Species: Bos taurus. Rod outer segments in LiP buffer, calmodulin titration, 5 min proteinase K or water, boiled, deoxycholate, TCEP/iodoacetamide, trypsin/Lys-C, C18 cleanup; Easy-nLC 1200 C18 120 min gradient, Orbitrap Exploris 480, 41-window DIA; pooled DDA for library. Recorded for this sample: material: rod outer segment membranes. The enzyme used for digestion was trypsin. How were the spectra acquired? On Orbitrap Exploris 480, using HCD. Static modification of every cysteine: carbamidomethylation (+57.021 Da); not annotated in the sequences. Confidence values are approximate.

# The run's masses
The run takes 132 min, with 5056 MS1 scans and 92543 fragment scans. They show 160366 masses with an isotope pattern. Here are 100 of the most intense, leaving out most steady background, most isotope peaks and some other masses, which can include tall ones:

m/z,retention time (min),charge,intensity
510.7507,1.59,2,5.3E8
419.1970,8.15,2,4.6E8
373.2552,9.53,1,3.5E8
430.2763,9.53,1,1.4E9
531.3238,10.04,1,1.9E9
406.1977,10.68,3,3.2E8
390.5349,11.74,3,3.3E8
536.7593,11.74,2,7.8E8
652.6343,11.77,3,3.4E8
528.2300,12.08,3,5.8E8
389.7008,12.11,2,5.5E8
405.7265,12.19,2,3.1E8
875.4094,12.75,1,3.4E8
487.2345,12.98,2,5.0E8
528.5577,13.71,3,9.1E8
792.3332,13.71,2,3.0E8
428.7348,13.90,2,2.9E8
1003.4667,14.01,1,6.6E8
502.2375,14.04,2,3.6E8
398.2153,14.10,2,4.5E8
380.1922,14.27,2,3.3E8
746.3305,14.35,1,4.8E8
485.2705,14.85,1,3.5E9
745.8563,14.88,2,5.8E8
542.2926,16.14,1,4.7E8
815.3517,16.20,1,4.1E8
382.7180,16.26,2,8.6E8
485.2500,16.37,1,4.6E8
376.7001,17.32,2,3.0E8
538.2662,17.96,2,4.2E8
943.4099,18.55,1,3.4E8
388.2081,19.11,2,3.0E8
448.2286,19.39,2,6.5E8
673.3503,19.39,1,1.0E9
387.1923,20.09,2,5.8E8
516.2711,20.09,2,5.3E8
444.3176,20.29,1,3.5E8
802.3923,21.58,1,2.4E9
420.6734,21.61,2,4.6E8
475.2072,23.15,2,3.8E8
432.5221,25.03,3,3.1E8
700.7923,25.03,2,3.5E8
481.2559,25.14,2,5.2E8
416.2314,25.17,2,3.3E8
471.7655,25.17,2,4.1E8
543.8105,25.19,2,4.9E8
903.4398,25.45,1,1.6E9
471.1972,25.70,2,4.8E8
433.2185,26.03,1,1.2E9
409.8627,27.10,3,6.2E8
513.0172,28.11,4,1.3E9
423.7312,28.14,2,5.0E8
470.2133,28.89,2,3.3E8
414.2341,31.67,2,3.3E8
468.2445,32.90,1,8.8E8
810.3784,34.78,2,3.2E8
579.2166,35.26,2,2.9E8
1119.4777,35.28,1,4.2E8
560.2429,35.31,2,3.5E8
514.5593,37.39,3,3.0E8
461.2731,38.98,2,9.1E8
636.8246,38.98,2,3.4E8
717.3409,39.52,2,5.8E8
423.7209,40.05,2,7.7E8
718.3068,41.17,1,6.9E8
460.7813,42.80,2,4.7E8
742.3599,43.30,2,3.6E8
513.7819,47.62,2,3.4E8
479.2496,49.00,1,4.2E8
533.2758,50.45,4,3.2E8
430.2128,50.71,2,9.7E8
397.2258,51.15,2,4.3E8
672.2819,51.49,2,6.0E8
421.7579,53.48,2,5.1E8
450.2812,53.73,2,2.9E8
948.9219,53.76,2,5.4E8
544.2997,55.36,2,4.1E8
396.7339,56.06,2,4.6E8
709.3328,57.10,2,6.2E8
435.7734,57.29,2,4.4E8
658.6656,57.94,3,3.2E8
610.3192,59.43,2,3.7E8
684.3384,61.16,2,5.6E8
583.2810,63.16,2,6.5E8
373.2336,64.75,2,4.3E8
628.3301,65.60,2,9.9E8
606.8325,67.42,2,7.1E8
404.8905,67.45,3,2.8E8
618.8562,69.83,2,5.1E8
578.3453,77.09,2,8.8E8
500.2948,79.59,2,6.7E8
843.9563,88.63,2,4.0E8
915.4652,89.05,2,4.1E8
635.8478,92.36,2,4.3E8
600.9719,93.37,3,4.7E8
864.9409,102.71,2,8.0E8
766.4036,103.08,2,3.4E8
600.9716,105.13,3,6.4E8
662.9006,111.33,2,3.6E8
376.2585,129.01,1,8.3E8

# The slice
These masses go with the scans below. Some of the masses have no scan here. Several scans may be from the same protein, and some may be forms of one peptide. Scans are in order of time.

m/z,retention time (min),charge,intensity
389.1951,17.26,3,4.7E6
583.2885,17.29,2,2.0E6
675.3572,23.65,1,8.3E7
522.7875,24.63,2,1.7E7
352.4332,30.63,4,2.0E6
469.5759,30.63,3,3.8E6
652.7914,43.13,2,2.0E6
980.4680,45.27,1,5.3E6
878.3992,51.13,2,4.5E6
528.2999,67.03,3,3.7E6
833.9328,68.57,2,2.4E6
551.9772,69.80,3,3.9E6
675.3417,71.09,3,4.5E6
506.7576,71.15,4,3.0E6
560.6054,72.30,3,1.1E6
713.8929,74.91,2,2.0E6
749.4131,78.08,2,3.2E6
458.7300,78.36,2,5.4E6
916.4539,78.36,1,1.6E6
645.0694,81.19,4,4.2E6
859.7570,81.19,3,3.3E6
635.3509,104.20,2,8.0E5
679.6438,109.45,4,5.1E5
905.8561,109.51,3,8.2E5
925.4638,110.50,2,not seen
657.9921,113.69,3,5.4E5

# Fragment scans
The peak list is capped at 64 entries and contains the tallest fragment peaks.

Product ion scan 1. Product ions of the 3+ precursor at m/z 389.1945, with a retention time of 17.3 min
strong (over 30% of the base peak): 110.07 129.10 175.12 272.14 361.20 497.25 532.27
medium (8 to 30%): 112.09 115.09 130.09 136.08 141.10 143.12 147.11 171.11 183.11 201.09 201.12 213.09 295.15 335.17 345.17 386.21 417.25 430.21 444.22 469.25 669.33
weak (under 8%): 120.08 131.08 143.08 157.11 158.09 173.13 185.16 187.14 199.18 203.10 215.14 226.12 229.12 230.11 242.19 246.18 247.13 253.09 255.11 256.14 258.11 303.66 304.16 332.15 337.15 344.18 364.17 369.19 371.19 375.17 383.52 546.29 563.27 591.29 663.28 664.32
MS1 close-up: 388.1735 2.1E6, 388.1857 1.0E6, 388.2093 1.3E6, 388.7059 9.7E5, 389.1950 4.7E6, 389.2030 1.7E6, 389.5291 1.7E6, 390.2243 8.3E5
Peptide call: RDPQHDLER
Confidence: 0.99
Not ruled out: none found
Protein: Cytochrome b-c1 complex subunit Rieske, mitochondrial (UQCRFS1, P13272)
Peaks accounted for: 110.07 (H immonium); 112.09 (R-NH3 immonium); 157.11 (y(1)-H2O); 158.09 (y(1)-NH3); 175.12 (y(1)); 201.12 (DL-CO internal); 213.09 (DP internal); 226.12 (PQ internal); 229.12 (DL internal); 253.09 (HD internal); 255.11 (b(2)-NH3); 272.14 (b(2)); 304.16 (y(2)); 335.17 (y(5)^2); 369.19 (b(3)); 375.17 (b(6)^2); 383.52 (prec-NH3^3); 417.25 (y(3)); 469.25 (a(4)); 497.25 (b(4)); 532.27 (y(4)); 591.29 (PQHDL internal); 669.33 (y(5))

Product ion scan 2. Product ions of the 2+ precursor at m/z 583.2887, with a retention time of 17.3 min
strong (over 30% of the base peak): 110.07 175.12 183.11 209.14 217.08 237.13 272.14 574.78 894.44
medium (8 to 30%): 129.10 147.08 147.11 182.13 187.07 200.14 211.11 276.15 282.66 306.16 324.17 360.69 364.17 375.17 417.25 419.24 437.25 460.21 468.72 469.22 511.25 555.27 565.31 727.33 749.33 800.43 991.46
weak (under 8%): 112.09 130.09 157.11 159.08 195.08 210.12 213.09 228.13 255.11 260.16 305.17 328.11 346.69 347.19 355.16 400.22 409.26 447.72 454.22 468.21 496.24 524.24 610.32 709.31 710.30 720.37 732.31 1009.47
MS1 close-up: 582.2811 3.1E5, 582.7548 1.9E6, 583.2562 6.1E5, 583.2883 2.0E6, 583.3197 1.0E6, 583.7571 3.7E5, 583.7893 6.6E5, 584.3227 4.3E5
Same neutral mass as scan 1, in a different charge state and at about the same time. The peaks in common include that scan's b(2), b(6)^2, y(1) and y(3).
Peptide call: RDPQHDLER
Confidence: 0.95
Not ruled out: none found
Protein: Cytochrome b-c1 complex subunit Rieske, mitochondrial (UQCRFS1, P13272)
Peaks accounted for: 110.07 (H immonium); 112.09 (R-NH3 immonium); 157.11 (y(1)-H2O); 175.12 (y(1)); 255.11 (b(2)-NH3); 272.14 (b(2)); 375.17 (b(6)^2); 400.22 (y(3)-NH3); 417.25 (y(3)); 447.72 (y(7)^2); 574.78 (prec-NH3^2); 732.31 (b(6)-NH3); 749.33 (b(6)); 894.44 (y(7)); 991.46 (b(8)); 1009.47 (y(8))

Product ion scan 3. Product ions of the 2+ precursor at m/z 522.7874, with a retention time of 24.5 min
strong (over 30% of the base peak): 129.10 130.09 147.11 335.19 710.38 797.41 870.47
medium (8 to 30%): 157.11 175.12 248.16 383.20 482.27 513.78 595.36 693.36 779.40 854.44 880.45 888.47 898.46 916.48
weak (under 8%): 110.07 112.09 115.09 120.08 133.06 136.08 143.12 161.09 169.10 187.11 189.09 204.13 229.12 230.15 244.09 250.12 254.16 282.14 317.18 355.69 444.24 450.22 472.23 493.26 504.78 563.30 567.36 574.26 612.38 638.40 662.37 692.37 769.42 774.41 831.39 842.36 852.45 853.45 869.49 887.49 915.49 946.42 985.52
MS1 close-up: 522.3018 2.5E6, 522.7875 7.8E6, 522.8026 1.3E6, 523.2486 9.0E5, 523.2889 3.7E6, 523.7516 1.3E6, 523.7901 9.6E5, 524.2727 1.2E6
Peptide call: RPEVLDSTK
Confidence: 0.99
Not ruled out: none found
Protein: Cytochrome b-c1 complex subunit Rieske, mitochondrial (UQCRFS1, P13272)
Peaks accounted for: 112.09 (R-NH3 immonium); 129.10 (y(1)-H2O); 130.09 (y(1)-NH3); 147.11 (y(1)); 161.09 (ST-CO internal); 189.09 (ST internal); 229.12 (EV internal); 230.15 (y(2)-H2O); 248.16 (y(2)); 254.16 (b(2)); 317.18 (y(3)-H2O); 335.19 (y(3)); 355.69 (b(6)^2); 383.20 (b(3)); 450.22 (y(4)); 482.27 (b(4)); 513.78 (prec-H2O^2); 563.30 (y(5)); 567.36 (a(5)); 595.36 (b(5)); 662.37 (y(6)); 692.37 (b(6)-H2O); 693.36 (b(6)-NH3); 710.38 (b(6)); 769.42 (a(7)); 779.40 (b(7)-H2O); 797.41 (b(7)); 870.47 (a(8)); 880.45 (b(8)-H2O); 888.47 (y(8)); 898.46 (b(8))

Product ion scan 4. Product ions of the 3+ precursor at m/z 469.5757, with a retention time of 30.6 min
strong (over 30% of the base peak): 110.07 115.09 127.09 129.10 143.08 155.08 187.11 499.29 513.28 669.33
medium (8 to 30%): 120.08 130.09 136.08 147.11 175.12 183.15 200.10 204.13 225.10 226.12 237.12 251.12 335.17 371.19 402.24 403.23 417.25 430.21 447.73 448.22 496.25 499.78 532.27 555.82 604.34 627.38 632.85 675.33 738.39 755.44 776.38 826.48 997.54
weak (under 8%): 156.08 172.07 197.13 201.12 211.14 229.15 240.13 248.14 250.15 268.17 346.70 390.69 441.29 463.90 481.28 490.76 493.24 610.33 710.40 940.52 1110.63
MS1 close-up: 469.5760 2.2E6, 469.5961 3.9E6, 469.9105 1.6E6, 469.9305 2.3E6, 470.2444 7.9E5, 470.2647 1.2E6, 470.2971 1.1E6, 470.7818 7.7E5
Against scan 2, the neutral mass is about 241.14 Da heavier. Shared peaks include that scan's y(1), y(3) and y(7)^2. Shifted by that mass: scan 2's b(2) to 513.28 (b(4) here).
Peptide call: QLRDPQHDLER
Confidence: 0.99
Not ruled out: none found
Protein: Cytochrome b-c1 complex subunit Rieske, mitochondrial (UQCRFS1, P13272)
Peaks accounted for: 110.07 (H immonium); 175.12 (y(1)); 248.14 (b(4)-H2O^2); 335.17 (y(5)^2); 390.69 (y(6)-NH3^2); 417.25 (y(3)); 447.73 (y(7)^2); 463.90 (prec-NH3^3); 496.25 (b(4)-NH3); 513.28 (b(4)); 532.27 (y(4)); 610.33 (b(5)); 669.33 (y(5)); 710.40 (a(6)); 738.39 (b(6))

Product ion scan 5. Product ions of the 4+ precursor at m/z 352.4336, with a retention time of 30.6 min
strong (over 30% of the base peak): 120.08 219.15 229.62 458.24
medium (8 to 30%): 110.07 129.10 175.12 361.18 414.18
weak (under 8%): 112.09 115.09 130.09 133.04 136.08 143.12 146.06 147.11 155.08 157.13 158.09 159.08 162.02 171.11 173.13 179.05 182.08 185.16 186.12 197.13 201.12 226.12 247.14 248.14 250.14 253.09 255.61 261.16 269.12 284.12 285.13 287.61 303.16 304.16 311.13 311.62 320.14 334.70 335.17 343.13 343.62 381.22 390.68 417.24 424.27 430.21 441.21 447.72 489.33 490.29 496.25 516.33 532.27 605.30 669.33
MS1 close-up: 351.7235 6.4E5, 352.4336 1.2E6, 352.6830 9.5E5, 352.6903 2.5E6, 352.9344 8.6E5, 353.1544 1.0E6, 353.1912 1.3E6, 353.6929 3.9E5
The same neutral mass as scan 4, at another charge and at about the same time. Shared peaks include that scan's y(1), y(3), y(4), y(5), y(5)^2 and y(7)^2.
Peptide call: QLRDPQHDLER
Confidence: 0.99
Not ruled out: none found
Protein: Cytochrome b-c1 complex subunit Rieske, mitochondrial (UQCRFS1, P13272)
Peaks accounted for: 110.07 (H immonium); 112.09 (R-NH3 immonium); 158.09 (y(1)-NH3); 175.12 (y(1)); 248.14 (b(4)-H2O^2); 304.16 (y(2)); 335.17 (y(5)^2); 361.18 (b(6)-NH3^2); 381.22 (b(3)-NH3); 390.68 (y(6)-NH3^2); 417.24 (y(3)); 447.72 (y(7)^2); 496.25 (b(4)-NH3); 532.27 (y(4)); 669.33 (y(5))

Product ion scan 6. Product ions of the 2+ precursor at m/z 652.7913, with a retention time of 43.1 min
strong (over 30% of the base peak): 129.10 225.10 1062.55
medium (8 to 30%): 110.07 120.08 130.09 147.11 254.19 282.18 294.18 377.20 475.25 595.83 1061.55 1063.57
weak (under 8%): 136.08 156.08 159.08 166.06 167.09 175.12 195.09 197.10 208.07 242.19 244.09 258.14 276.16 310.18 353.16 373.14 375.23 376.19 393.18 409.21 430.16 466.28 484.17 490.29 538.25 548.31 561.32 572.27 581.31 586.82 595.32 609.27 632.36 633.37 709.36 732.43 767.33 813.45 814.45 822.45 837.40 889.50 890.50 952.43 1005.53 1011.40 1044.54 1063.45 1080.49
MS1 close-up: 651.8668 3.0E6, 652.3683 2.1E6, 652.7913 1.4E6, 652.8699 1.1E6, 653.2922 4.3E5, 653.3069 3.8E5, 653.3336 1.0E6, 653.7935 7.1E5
Peptide call: SHQDADIEDFK
Confidence: 0.99
Not ruled out: none found
Protein: Endoplasmic reticulum chaperone BiP (HSPA5, Q0VCX2)
Peaks accounted for: 110.07 (H immonium); 120.08 (F immonium); 129.10 (y(1)-H2O); 130.09 (y(1)-NH3); 147.11 (y(1)); 197.10 (a(2)); 225.10 (b(2)); 294.18 (y(2)); 353.16 (b(3)); 409.21 (y(3)); 430.16 (QDAD internal); 538.25 (y(4)); 609.27 (y(10)^2); 767.33 (b(7)); 837.40 (y(7)); 952.43 (y(8)); 1011.40 (b(9)); 1080.49 (y(9))

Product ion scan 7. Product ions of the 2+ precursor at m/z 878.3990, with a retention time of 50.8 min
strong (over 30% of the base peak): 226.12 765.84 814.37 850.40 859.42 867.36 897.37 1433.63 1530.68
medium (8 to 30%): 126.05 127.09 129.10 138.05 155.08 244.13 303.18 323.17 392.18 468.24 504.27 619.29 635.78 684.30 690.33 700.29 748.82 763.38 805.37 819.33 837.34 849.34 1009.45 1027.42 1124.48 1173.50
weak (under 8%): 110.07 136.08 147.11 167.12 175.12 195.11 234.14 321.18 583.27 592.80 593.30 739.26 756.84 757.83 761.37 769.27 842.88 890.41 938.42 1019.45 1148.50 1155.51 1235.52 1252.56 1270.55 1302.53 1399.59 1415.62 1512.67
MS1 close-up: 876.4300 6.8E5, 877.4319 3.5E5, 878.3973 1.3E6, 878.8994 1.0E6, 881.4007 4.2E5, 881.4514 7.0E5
Peptide call: AGPPPTSEEEAADKDEL
Confidence: 0.99
Not ruled out: none found
Protein: Endoplasmic reticulum chaperone BiP (HSPA5, Q0VCX2)
Peaks accounted for: 226.12 (b(3)); 323.17 (b(4)); 504.27 (y(4)); 619.29 (y(5)); 690.33 (y(6)); 756.84 (y(14)-H2O^2); 761.37 (y(7)); 765.84 (y(14)^2); 805.37 (y(15)-H2O^2); 814.37 (y(15)^2); 842.88 (y(16)^2); 890.41 (y(8)); 1019.45 (y(9)); 1148.50 (y(10)); 1235.52 (y(11)); 1415.62 (y(13)-H2O); 1433.63 (y(13)); 1512.67 (y(14)-H2O); 1530.68 (y(14))

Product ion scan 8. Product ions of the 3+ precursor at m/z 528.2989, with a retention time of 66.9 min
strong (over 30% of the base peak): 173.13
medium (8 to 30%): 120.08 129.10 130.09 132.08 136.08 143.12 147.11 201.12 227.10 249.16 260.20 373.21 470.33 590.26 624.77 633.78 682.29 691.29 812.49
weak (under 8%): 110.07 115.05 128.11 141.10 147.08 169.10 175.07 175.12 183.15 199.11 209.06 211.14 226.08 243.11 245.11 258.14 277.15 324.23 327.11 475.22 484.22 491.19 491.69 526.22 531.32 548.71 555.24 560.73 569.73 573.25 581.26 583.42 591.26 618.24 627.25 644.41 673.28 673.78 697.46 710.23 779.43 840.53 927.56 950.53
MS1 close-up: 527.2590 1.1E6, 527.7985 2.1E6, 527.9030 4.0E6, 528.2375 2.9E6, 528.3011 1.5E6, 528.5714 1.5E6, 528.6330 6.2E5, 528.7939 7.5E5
Peptide call: AVPATSESPVLDLKR
Confidence: 0.75
Not ruled out: other [0.25]
Protein: Cytochrome b-c1 complex subunit Rieske, mitochondrial (UQCRFS1, P13272), if the peptide is right
Peaks accounted for: 143.12 (a(2)); 175.12 (y(1)); 531.32 (y(4)); 644.41 (y(5)); 840.53 (y(7)); 927.56 (y(8))

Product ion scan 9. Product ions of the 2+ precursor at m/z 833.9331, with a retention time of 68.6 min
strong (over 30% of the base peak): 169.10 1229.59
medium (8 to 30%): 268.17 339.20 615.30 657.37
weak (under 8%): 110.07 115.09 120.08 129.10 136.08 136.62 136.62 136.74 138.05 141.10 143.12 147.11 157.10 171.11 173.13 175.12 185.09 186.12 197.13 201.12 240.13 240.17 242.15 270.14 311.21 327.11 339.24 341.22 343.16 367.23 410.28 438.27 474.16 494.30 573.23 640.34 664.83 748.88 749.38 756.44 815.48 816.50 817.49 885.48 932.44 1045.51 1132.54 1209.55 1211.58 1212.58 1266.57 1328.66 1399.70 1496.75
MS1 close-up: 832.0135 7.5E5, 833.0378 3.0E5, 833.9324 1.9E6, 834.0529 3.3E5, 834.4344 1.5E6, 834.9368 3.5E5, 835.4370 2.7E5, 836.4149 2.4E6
Peptide call: VAPAVPSCEVPNSALR
Confidence: 0.99
Not ruled out: none found
Protein: Junctional adhesion molecule B (JAM2, A4IFI9)
Peaks accounted for: 141.10 (AP-CO internal); 143.12 (a(2)); 157.10 (PS-CO internal); 169.10 (AP internal); 171.11 (b(2)); 175.12 (y(1)); 185.09 (PS internal); 197.13 (VP internal); 240.13 (APA internal); 240.17 (a(3)); 268.17 (b(3)); 311.21 (a(4)); 339.20 (b(4)); 410.28 (a(5)); 438.27 (b(5)); 474.16 (PSCE internal); 573.23 (PSCEV internal); 615.30 (y(11)^2); 640.34 (y(6)-NH3); 657.37 (y(6)); 664.83 (y(12)^2); 748.88 (y(14)^2); 749.38 (y(14)^2 iso1); 756.44 (y(7)); 885.48 (y(8)); 1045.51 (y(9)); 1132.54 (y(10)); 1211.58 (y(11)-H2O); 1212.58 (y(11)-H2O iso1); 1229.59 (y(11)); 1328.66 (y(12)); 1399.70 (y(13)); 1496.75 (y(14))

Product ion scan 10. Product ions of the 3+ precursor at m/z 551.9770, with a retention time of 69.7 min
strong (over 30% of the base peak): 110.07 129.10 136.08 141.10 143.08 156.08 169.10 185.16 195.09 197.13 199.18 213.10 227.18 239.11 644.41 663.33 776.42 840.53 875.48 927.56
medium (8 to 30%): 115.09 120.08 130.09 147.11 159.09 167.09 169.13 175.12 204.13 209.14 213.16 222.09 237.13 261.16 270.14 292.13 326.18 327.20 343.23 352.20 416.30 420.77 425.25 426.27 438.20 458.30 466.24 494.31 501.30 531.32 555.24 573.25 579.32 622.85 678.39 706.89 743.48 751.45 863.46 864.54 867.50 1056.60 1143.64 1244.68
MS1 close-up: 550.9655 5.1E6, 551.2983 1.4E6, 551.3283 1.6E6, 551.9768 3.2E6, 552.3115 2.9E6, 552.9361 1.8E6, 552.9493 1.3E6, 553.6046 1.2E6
Peptide call: AAVPATSESPVLDLKR
Confidence: 0.99
Not ruled out: none found
Protein: Cytochrome b-c1 complex subunit Rieske, mitochondrial (UQCRFS1, P13272)
Peaks accounted for: 115.09 (a(2)); 143.08 (b(2)); 175.12 (y(1)); 270.14 (PAT internal); 416.30 (y(3)); 420.77 (y(7)^2); 531.32 (y(4)); 573.25 (PATSES internal); 622.85 (y(11)^2); 644.41 (y(5)); 706.89 (y(13)^2); 743.48 (y(6)); 840.53 (y(7)); 927.56 (y(8)); 1056.60 (y(9)); 1143.64 (y(10)); 1244.68 (y(11))

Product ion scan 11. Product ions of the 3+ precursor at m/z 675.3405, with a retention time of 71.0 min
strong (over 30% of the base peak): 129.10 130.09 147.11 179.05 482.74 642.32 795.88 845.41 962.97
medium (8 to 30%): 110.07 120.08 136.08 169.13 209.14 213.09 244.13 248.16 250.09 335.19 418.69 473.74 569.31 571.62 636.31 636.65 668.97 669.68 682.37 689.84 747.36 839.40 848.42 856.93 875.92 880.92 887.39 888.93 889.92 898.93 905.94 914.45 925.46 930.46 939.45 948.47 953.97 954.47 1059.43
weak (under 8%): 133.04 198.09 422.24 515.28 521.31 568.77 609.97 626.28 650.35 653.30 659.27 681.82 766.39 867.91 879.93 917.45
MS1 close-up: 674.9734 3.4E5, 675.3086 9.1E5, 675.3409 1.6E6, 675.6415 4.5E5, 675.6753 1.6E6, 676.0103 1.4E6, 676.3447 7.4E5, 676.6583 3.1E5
Compared with scan 3, the neutral mass is about 979.44 Da heavier. Shared peaks include scan 3's y(1), y(2) and y(3). Shifted by that mass, divided by the ion's charge: that scan's b(6)^2 to 845.41 (b(14)^2 here).
Peptide call: VPDFSDYRRPEVLDSTK
Confidence: 0.99
Not ruled out: none found
Protein: Cytochrome b-c1 complex subunit Rieske, mitochondrial (UQCRFS1, P13272)
Peaks accounted for: 120.08 (F immonium); 129.10 (y(1)-H2O); 130.09 (y(1)-NH3); 136.08 (Y immonium); 147.11 (y(1)); 169.13 (a(2)); 248.16 (y(2)); 335.19 (y(3)); 571.62 (y(14)^3); 609.97 (y(15)^3); 642.32 (y(16)^3); 681.82 (b(11)^2); 682.37 (y(11)^2); 845.41 (b(14)^2); 848.42 (y(14)-NH3^2); 856.93 (y(14)^2); 879.93 (b(15)-H2O^2); 888.93 (b(15)^2); 905.94 (y(15)-NH3^2); 914.45 (y(15)^2); 930.46 (b(16)-H2O^2); 939.45 (b(16)^2); 953.97 (y(16)-H2O^2); 954.47 (y(16)-NH3^2); 962.97 (y(16)^2)

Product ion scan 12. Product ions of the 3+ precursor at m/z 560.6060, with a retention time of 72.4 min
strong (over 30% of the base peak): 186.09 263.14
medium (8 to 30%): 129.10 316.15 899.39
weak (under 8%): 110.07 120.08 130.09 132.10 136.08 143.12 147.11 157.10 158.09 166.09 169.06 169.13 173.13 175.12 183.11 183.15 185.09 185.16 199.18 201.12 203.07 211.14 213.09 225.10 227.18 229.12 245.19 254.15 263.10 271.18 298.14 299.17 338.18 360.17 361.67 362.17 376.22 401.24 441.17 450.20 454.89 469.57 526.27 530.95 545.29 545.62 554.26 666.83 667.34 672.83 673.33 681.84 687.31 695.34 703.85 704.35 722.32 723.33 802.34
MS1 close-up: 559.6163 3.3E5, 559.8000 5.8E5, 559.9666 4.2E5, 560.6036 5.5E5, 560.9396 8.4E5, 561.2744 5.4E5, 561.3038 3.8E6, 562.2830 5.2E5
Peptide call: SHTDIKVPDFSDYR
Confidence: 0.99
Not ruled out: none found
Protein: Cytochrome b-c1 complex subunit Rieske, mitochondrial (UQCRFS1, P13272)
Peaks accounted for: 110.07 (H immonium); 120.08 (F immonium); 136.08 (Y immonium); 158.09 (y(1)-NH3); 175.12 (y(1)); 225.10 (b(2)); 338.18 (y(2)); 441.17 (b(4)); 450.20 (y(7)^2); 526.27 (a(5)); 554.26 (b(5)); 687.31 (y(5)); 802.34 (y(6)); 899.39 (y(7))

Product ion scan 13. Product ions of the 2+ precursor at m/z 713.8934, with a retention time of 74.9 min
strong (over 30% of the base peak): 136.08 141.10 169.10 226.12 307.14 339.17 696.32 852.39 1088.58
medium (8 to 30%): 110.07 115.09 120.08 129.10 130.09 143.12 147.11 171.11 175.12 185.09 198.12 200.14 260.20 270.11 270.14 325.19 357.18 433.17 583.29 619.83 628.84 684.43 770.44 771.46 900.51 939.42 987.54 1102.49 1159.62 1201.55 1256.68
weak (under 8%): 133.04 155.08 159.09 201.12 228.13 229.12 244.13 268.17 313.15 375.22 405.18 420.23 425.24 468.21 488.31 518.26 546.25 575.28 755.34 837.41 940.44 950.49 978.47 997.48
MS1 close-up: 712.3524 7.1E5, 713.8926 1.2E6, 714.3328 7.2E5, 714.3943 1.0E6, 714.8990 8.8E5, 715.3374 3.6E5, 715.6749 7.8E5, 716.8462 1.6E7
Peptide call: AVPATSESPVLDLK
Confidence: 0.99
Not ruled out: none found
Protein: Cytochrome b-c1 complex subunit Rieske, mitochondrial (UQCRFS1, P13272)
Peaks accounted for: 129.10 (y(1)-H2O); 130.09 (y(1)-NH3); 143.12 (a(2)); 147.11 (y(1)); 171.11 (b(2)); 260.20 (y(2)); 268.17 (b(3)); 270.14 (PAT internal); 357.18 (PATS internal); 375.22 (y(3)); 425.24 (PVLD internal); 488.31 (y(4)); 619.83 (y(12)-H2O^2); 628.84 (y(12)^2); 684.43 (y(6)); 771.46 (y(7)); 900.51 (y(8)); 987.54 (y(9)); 1088.58 (y(10)); 1159.62 (y(11)); 1256.68 (y(12))

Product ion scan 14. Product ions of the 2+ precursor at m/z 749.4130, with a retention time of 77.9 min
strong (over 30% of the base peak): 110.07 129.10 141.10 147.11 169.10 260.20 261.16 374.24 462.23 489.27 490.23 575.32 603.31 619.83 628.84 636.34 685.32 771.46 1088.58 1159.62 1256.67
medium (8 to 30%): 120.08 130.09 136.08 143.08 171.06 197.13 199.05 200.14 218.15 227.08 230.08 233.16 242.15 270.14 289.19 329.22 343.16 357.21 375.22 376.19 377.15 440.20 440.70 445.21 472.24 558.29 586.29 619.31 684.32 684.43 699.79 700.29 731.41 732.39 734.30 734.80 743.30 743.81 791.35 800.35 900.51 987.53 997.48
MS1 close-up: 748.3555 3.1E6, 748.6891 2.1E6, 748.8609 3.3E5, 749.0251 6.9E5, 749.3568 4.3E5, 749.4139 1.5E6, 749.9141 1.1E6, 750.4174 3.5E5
Compared with scan 13, this peptide measures about 71.04 Da heavier. The peaks in common include scan 13's y(6), y(7), y(8), y(9), y(10), y(11), y(12) and y(12)^2. Shifted by that mass: that scan's b(2) to 242.15 (b(3) here).
Peptide call: AAVPATSESPVLDLK
Confidence: 0.99
Not ruled out: none found
Protein: Cytochrome b-c1 complex subunit Rieske, mitochondrial (UQCRFS1, P13272)
Peaks accounted for: 129.10 (y(1)-H2O); 130.09 (y(1)-NH3); 143.08 (b(2)); 147.11 (y(1)); 242.15 (b(3)); 260.20 (y(2)); 270.14 (PAT internal); 357.21 (y(3)-H2O); 375.22 (y(3)); 619.83 (y(12)-H2O^2); 628.84 (y(12)^2); 684.43 (y(6)); 771.46 (y(7)); 900.51 (y(8)); 987.53 (y(9)); 1088.58 (y(10)); 1159.62 (y(11)); 1256.67 (y(12))

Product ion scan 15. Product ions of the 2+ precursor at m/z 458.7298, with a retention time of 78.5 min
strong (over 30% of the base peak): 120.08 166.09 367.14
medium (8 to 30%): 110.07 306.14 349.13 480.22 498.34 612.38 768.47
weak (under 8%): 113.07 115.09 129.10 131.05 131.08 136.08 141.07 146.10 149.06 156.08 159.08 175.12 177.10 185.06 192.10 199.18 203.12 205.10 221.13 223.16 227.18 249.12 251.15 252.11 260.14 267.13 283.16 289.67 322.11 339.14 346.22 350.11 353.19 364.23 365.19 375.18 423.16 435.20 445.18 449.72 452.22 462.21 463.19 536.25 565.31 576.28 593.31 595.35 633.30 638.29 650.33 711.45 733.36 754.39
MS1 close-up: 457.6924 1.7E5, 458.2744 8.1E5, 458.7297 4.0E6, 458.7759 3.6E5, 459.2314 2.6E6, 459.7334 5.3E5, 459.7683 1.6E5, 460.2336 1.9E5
Peptide call: DNHLLGTF
Confidence: 0.98
Not ruled out: none found
Protein: Endoplasmic reticulum chaperone BiP (HSPA5, Q0VCX2)
Peaks accounted for: 110.07 (H immonium); 120.08 (F immonium); 131.08 (GT-CO internal); 141.07 (GT-H2O internal); 159.08 (GT internal); 166.09 (y(1)); 199.18 (LL-CO internal); 223.16 (HL-CO internal); 227.18 (LL internal); 249.12 (y(2)-H2O); 251.15 (HL internal); 252.11 (NH internal); 267.13 (y(2)); 306.14 (y(3)-H2O); 339.14 (a(3)); 349.13 (b(3)-H2O); 350.11 (b(3)-NH3); 364.23 (HLL internal); 365.19 (NHL internal); 367.14 (b(3)); 449.72 (prec-H2O^2); 452.22 (a(4)); 462.21 (b(4)-H2O); 463.19 (b(4)-NH3); 480.22 (b(4)); 576.28 (b(5)-NH3); 593.31 (b(5)); 633.30 (b(6)-NH3); 650.33 (b(6)); 733.36 (b(7)-H2O)

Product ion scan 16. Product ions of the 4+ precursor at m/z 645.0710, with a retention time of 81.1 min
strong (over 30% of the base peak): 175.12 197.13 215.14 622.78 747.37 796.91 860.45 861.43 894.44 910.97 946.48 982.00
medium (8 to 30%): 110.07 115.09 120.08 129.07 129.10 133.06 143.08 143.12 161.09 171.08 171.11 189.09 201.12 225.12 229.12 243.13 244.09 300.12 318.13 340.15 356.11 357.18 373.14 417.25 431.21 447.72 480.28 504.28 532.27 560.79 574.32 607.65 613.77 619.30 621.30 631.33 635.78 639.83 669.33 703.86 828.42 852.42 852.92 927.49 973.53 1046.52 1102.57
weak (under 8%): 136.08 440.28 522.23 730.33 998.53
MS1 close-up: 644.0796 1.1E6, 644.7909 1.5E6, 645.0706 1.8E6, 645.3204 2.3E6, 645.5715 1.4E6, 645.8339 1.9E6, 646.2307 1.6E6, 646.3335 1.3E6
Against scan 5, the neutral mass is about 1170.55 Da heavier. Shared peaks include scan 5's y(1), y(3), y(4), y(5) and y(7)^2.
Peptide call: EIDQEAAVEVSQLRDPQHDLER
Confidence: 0.99
Not ruled out: none found
Protein: Cytochrome b-c1 complex subunit Rieske, mitochondrial (UQCRFS1, P13272)
Peaks accounted for: 110.07 (H immonium); 115.09 (AA-CO internal); 143.08 (AA internal); 143.12 (AV-CO internal); 171.11 (AV internal); 175.12 (y(1)); 201.12 (ID-CO internal); 215.14 (a(2)); 225.12 (b(2)-H2O); 229.12 (ID internal); 243.13 (b(2)); 244.09 (DQ internal); 340.15 (b(3)-H2O); 357.18 (IDQ internal); 373.14 (DQE internal); 417.25 (y(3)); 447.72 (y(7)^2); 532.27 (y(4)); 607.65 (y(15)^3); 631.33 (y(16)^3); 639.83 (y(10)^2); 669.33 (y(5)); 703.86 (y(11)^2); 747.37 (y(12)^2); 796.91 (y(13)^2); 852.42 (y(14)-H2O^2); 852.92 (y(14)-NH3^2); 861.43 (y(14)^2); 894.44 (y(7)); 910.97 (y(15)^2); 946.48 (y(16)^2); 982.00 (y(17)^2); 1046.52 (y(18)^2)
Another precursor seems to contribute: STEILQDLTDR (2+, m/z 645.83): 189.09 (b(2)); 318.13 (b(3)); 431.21 (b(4)); 504.28 (y(4)); 619.30 (y(5)); 860.45 (y(7)); 973.53 (y(8)); 1102.57 (y(9))

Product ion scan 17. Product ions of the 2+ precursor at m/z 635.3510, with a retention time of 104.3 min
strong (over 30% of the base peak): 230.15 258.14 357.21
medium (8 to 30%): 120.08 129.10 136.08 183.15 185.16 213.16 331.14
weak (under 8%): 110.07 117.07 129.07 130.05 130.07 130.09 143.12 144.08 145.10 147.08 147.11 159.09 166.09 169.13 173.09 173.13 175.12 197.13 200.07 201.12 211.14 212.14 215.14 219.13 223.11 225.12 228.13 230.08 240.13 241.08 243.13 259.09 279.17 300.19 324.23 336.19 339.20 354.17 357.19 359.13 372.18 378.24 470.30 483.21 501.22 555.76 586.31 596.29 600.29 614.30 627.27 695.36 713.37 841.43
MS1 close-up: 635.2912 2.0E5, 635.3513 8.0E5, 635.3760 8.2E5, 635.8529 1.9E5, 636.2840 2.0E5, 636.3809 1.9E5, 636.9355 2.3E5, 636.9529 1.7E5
Peptide call: ELEEIVQPIIS
Confidence: 0.90
Not ruled out: none found
Protein: Endoplasmic reticulum chaperone BiP (HSPA5, Q0VCX2)
Peaks accounted for: 201.12 (y(2)-H2O); 215.14 (a(2)); 219.13 (y(2)); 225.12 (b(2)-H2O); 243.13 (b(2)); 354.17 (b(3)-H2O); 372.18 (b(3)); 483.21 (b(4)-H2O); 501.22 (b(4)); 586.31 (a(5)); 596.29 (b(5)-H2O); 614.30 (b(5)); 695.36 (b(6)-H2O); 713.37 (b(6)); 841.43 (b(7))

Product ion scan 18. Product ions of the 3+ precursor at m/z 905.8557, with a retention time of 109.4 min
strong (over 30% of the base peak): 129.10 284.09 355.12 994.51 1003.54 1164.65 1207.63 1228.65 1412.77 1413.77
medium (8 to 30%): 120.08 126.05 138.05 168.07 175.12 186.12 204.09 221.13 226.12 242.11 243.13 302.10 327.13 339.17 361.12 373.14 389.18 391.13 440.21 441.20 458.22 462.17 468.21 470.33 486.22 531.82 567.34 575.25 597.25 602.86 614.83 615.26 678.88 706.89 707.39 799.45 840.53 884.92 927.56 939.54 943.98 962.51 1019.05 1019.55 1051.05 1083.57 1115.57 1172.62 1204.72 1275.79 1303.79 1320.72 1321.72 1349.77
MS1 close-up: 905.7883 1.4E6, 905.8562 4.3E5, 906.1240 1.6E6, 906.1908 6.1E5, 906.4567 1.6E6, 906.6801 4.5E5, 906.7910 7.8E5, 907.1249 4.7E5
Against scan 10, this peptide measures about 1061.64 Da heavier. Recurring here: that scan's y(1), y(7), y(8) and y(13)^2. Moved by the same mass: that scan's b(2) to 1204.72 (b(13) here).
Peptide call: GVAGALRPLVQAAVPATSESPVLDLKR
Confidence: 0.90
Not ruled out: none found
Protein: Cytochrome b-c1 complex subunit Rieske, mitochondrial (UQCRFS1, P13272)
Peaks accounted for: 129.10 (a(2)); 175.12 (y(1)); 531.82 (b(11)^2); 567.34 (b(12)^2); 602.86 (b(13)^2); 706.89 (y(13)^2); 707.39 (y(13)^2 iso1); 840.53 (y(7)); 927.56 (y(8)); 1204.72 (b(13)); 1275.79 (a(14)); 1303.79 (b(14)); 1412.77 (y(13))
Another precursor seems to contribute: EGDALELTCEAIGKPQPVM[+15.9949]VTWVR (3+, m/z 905.79): 302.10 (b(3)); 373.14 (b(4)); 486.22 (b(5)); 615.26 (b(6)); 1003.54 (y(8)); 1228.65 (y(10)); 1413.77 (y(12))

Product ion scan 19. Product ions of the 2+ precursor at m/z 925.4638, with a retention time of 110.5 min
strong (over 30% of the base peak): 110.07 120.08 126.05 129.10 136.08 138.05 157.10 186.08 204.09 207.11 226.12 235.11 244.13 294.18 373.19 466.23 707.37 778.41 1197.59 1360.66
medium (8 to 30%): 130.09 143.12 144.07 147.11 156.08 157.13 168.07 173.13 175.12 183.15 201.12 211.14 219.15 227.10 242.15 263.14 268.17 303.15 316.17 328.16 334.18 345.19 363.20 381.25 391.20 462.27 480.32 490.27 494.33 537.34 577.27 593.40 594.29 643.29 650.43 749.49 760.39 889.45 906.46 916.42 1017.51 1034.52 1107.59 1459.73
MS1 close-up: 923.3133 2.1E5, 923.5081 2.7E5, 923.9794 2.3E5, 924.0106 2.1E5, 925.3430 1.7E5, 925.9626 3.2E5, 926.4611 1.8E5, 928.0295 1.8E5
Peptide call: GVSFVYYQQALQGDFK
Confidence: 0.99
Not ruled out: none found
Protein: Junctional adhesion molecule B (JAM2, A4IFI9)
Peaks accounted for: 120.08 (F immonium); 129.10 (a(2)); 130.09 (y(1)-NH3); 136.08 (Y immonium); 147.11 (y(1)); 157.10 (b(2)); 207.11 (SF-CO internal); 226.12 (b(3)-H2O); 235.11 (SF internal); 242.15 (LQ internal); 244.13 (b(3)); 263.14 (VY internal); 294.18 (y(2)); 316.17 (VSF-H2O internal); 334.18 (VSF internal); 363.20 (a(4)); 373.19 (b(4)-H2O); 391.20 (b(4)); 462.27 (a(5)); 466.23 (y(4)); 490.27 (b(5)); 577.27 (y(5)-NH3); 594.29 (y(5)); 707.37 (y(6)); 760.39 (y(7)-H2O); 778.41 (y(7)); 889.45 (y(8)-NH3); 906.46 (y(8)); 1017.51 (y(9)-NH3); 1034.52 (y(9)); 1197.59 (y(10)); 1360.66 (y(11)); 1459.73 (y(12))

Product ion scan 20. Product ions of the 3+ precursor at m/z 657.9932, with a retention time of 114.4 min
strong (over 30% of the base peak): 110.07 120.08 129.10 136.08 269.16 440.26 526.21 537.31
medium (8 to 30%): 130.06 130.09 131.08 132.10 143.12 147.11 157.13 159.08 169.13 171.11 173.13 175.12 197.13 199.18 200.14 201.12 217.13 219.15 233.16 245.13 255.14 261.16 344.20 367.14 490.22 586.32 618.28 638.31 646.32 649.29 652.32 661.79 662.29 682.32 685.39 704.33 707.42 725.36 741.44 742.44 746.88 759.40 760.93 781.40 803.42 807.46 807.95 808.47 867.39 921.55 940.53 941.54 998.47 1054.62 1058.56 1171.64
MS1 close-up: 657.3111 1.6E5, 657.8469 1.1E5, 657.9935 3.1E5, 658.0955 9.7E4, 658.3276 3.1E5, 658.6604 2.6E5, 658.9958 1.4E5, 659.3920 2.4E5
Peptide call: DNHLLGTFDLTGIPPAPR with a potassium ion in place of a proton (+37.956 Da); the site is not settled
Confidence: 0.90
Not ruled out: none found
Protein: Endoplasmic reticulum chaperone BiP (HSPA5, Q0VCX2)
Peaks accounted for: 110.07 (H immonium); 120.08 (F immonium); 131.08 (GT-CO internal); 143.12 (LG-CO internal); 159.08 (GT internal); 171.11 (LG internal); 175.12 (y(1)); 255.14 (y(2)-NH3); 269.16 (y(5)^2); 367.14 (b(3)); 440.26 (y(4)); 526.21 (b(9)^2); 537.31 (y(5)); 652.32 (prec-NH3^3); 661.79 (b(12)^2); 662.29 (b(12)^2 iso1); 707.42 (y(7)); 746.88 (y(14)^2); 803.42 (y(15)^2); 808.47 (y(8)); 921.55 (y(9))

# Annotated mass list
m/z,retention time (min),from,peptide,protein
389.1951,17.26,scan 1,RDPQHDLER,UQCRFS1
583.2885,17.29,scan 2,RDPQHDLER,UQCRFS1
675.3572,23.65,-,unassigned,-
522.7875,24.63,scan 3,RPEVLDSTK,UQCRFS1
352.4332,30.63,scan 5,QLRDPQHDLER,UQCRFS1
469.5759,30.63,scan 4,QLRDPQHDLER,UQCRFS1
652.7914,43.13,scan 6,SHQDADIEDFK,HSPA5
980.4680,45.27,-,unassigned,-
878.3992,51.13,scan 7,AGPPPTSEEEAADKDEL,HSPA5
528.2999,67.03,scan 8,AVPATSESPVLDLKR (uncertain),"UQCRFS1, if the peptide is right"
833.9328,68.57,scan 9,VAPAVPSCEVPNSALR,JAM2
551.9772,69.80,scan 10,AAVPATSESPVLDLKR,UQCRFS1
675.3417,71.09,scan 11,VPDFSDYRRPEVLDSTK,UQCRFS1
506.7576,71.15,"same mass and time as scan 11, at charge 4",VPDFSDYRRPEVLDSTK,UQCRFS1
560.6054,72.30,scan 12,SHTDIKVPDFSDYR,UQCRFS1
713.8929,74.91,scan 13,AVPATSESPVLDLK,UQCRFS1
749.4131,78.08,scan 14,AAVPATSESPVLDLK,UQCRFS1
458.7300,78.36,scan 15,DNHLLGTF,HSPA5
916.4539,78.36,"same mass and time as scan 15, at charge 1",DNHLLGTF,HSPA5
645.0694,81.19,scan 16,EIDQEAAVEVSQLRDPQHDLER,UQCRFS1
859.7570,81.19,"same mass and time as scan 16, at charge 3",EIDQEAAVEVSQLRDPQHDLER,UQCRFS1
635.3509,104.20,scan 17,ELEEIVQPIIS,HSPA5
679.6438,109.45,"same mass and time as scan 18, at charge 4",GVAGALRPLVQAAVPATSESPVLDLKR,UQCRFS1
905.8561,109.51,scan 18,GVAGALRPLVQAAVPATSESPVLDLKR,UQCRFS1
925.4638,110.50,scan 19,GVSFVYYQQALQGDFK,JAM2
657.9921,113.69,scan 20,DNHLLGTFDLTGIPPAPR with a potassium ion in place of a proton (+37.956 Da) (unlocalised),HSPA5

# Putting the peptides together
- Scans 1, 2, 3, 4, 5, 10, 11, 12, 13, 14, 16 and 18: 10 peptides of Cytochrome b-c1 complex subunit Rieske, mitochondrial (UQCRFS1, P13272). These scans cover residues 21-47, 79-101 and 183-204 of its 274 residues. Scan 8 may belong here too.
- Scans 6, 7, 15, 17 and 20: 5 peptides of Endoplasmic reticulum chaperone BiP (HSPA5, Q0VCX2). These scans cover residues 476-493, 608-618, 623-633 and 639-655 of its 655 residues.
- Scans 9 and 19: 2 peptides of Junctional adhesion molecule B (JAM2, A4IFI9). These scans cover residues 69-84 and 132-147 of its 298 residues.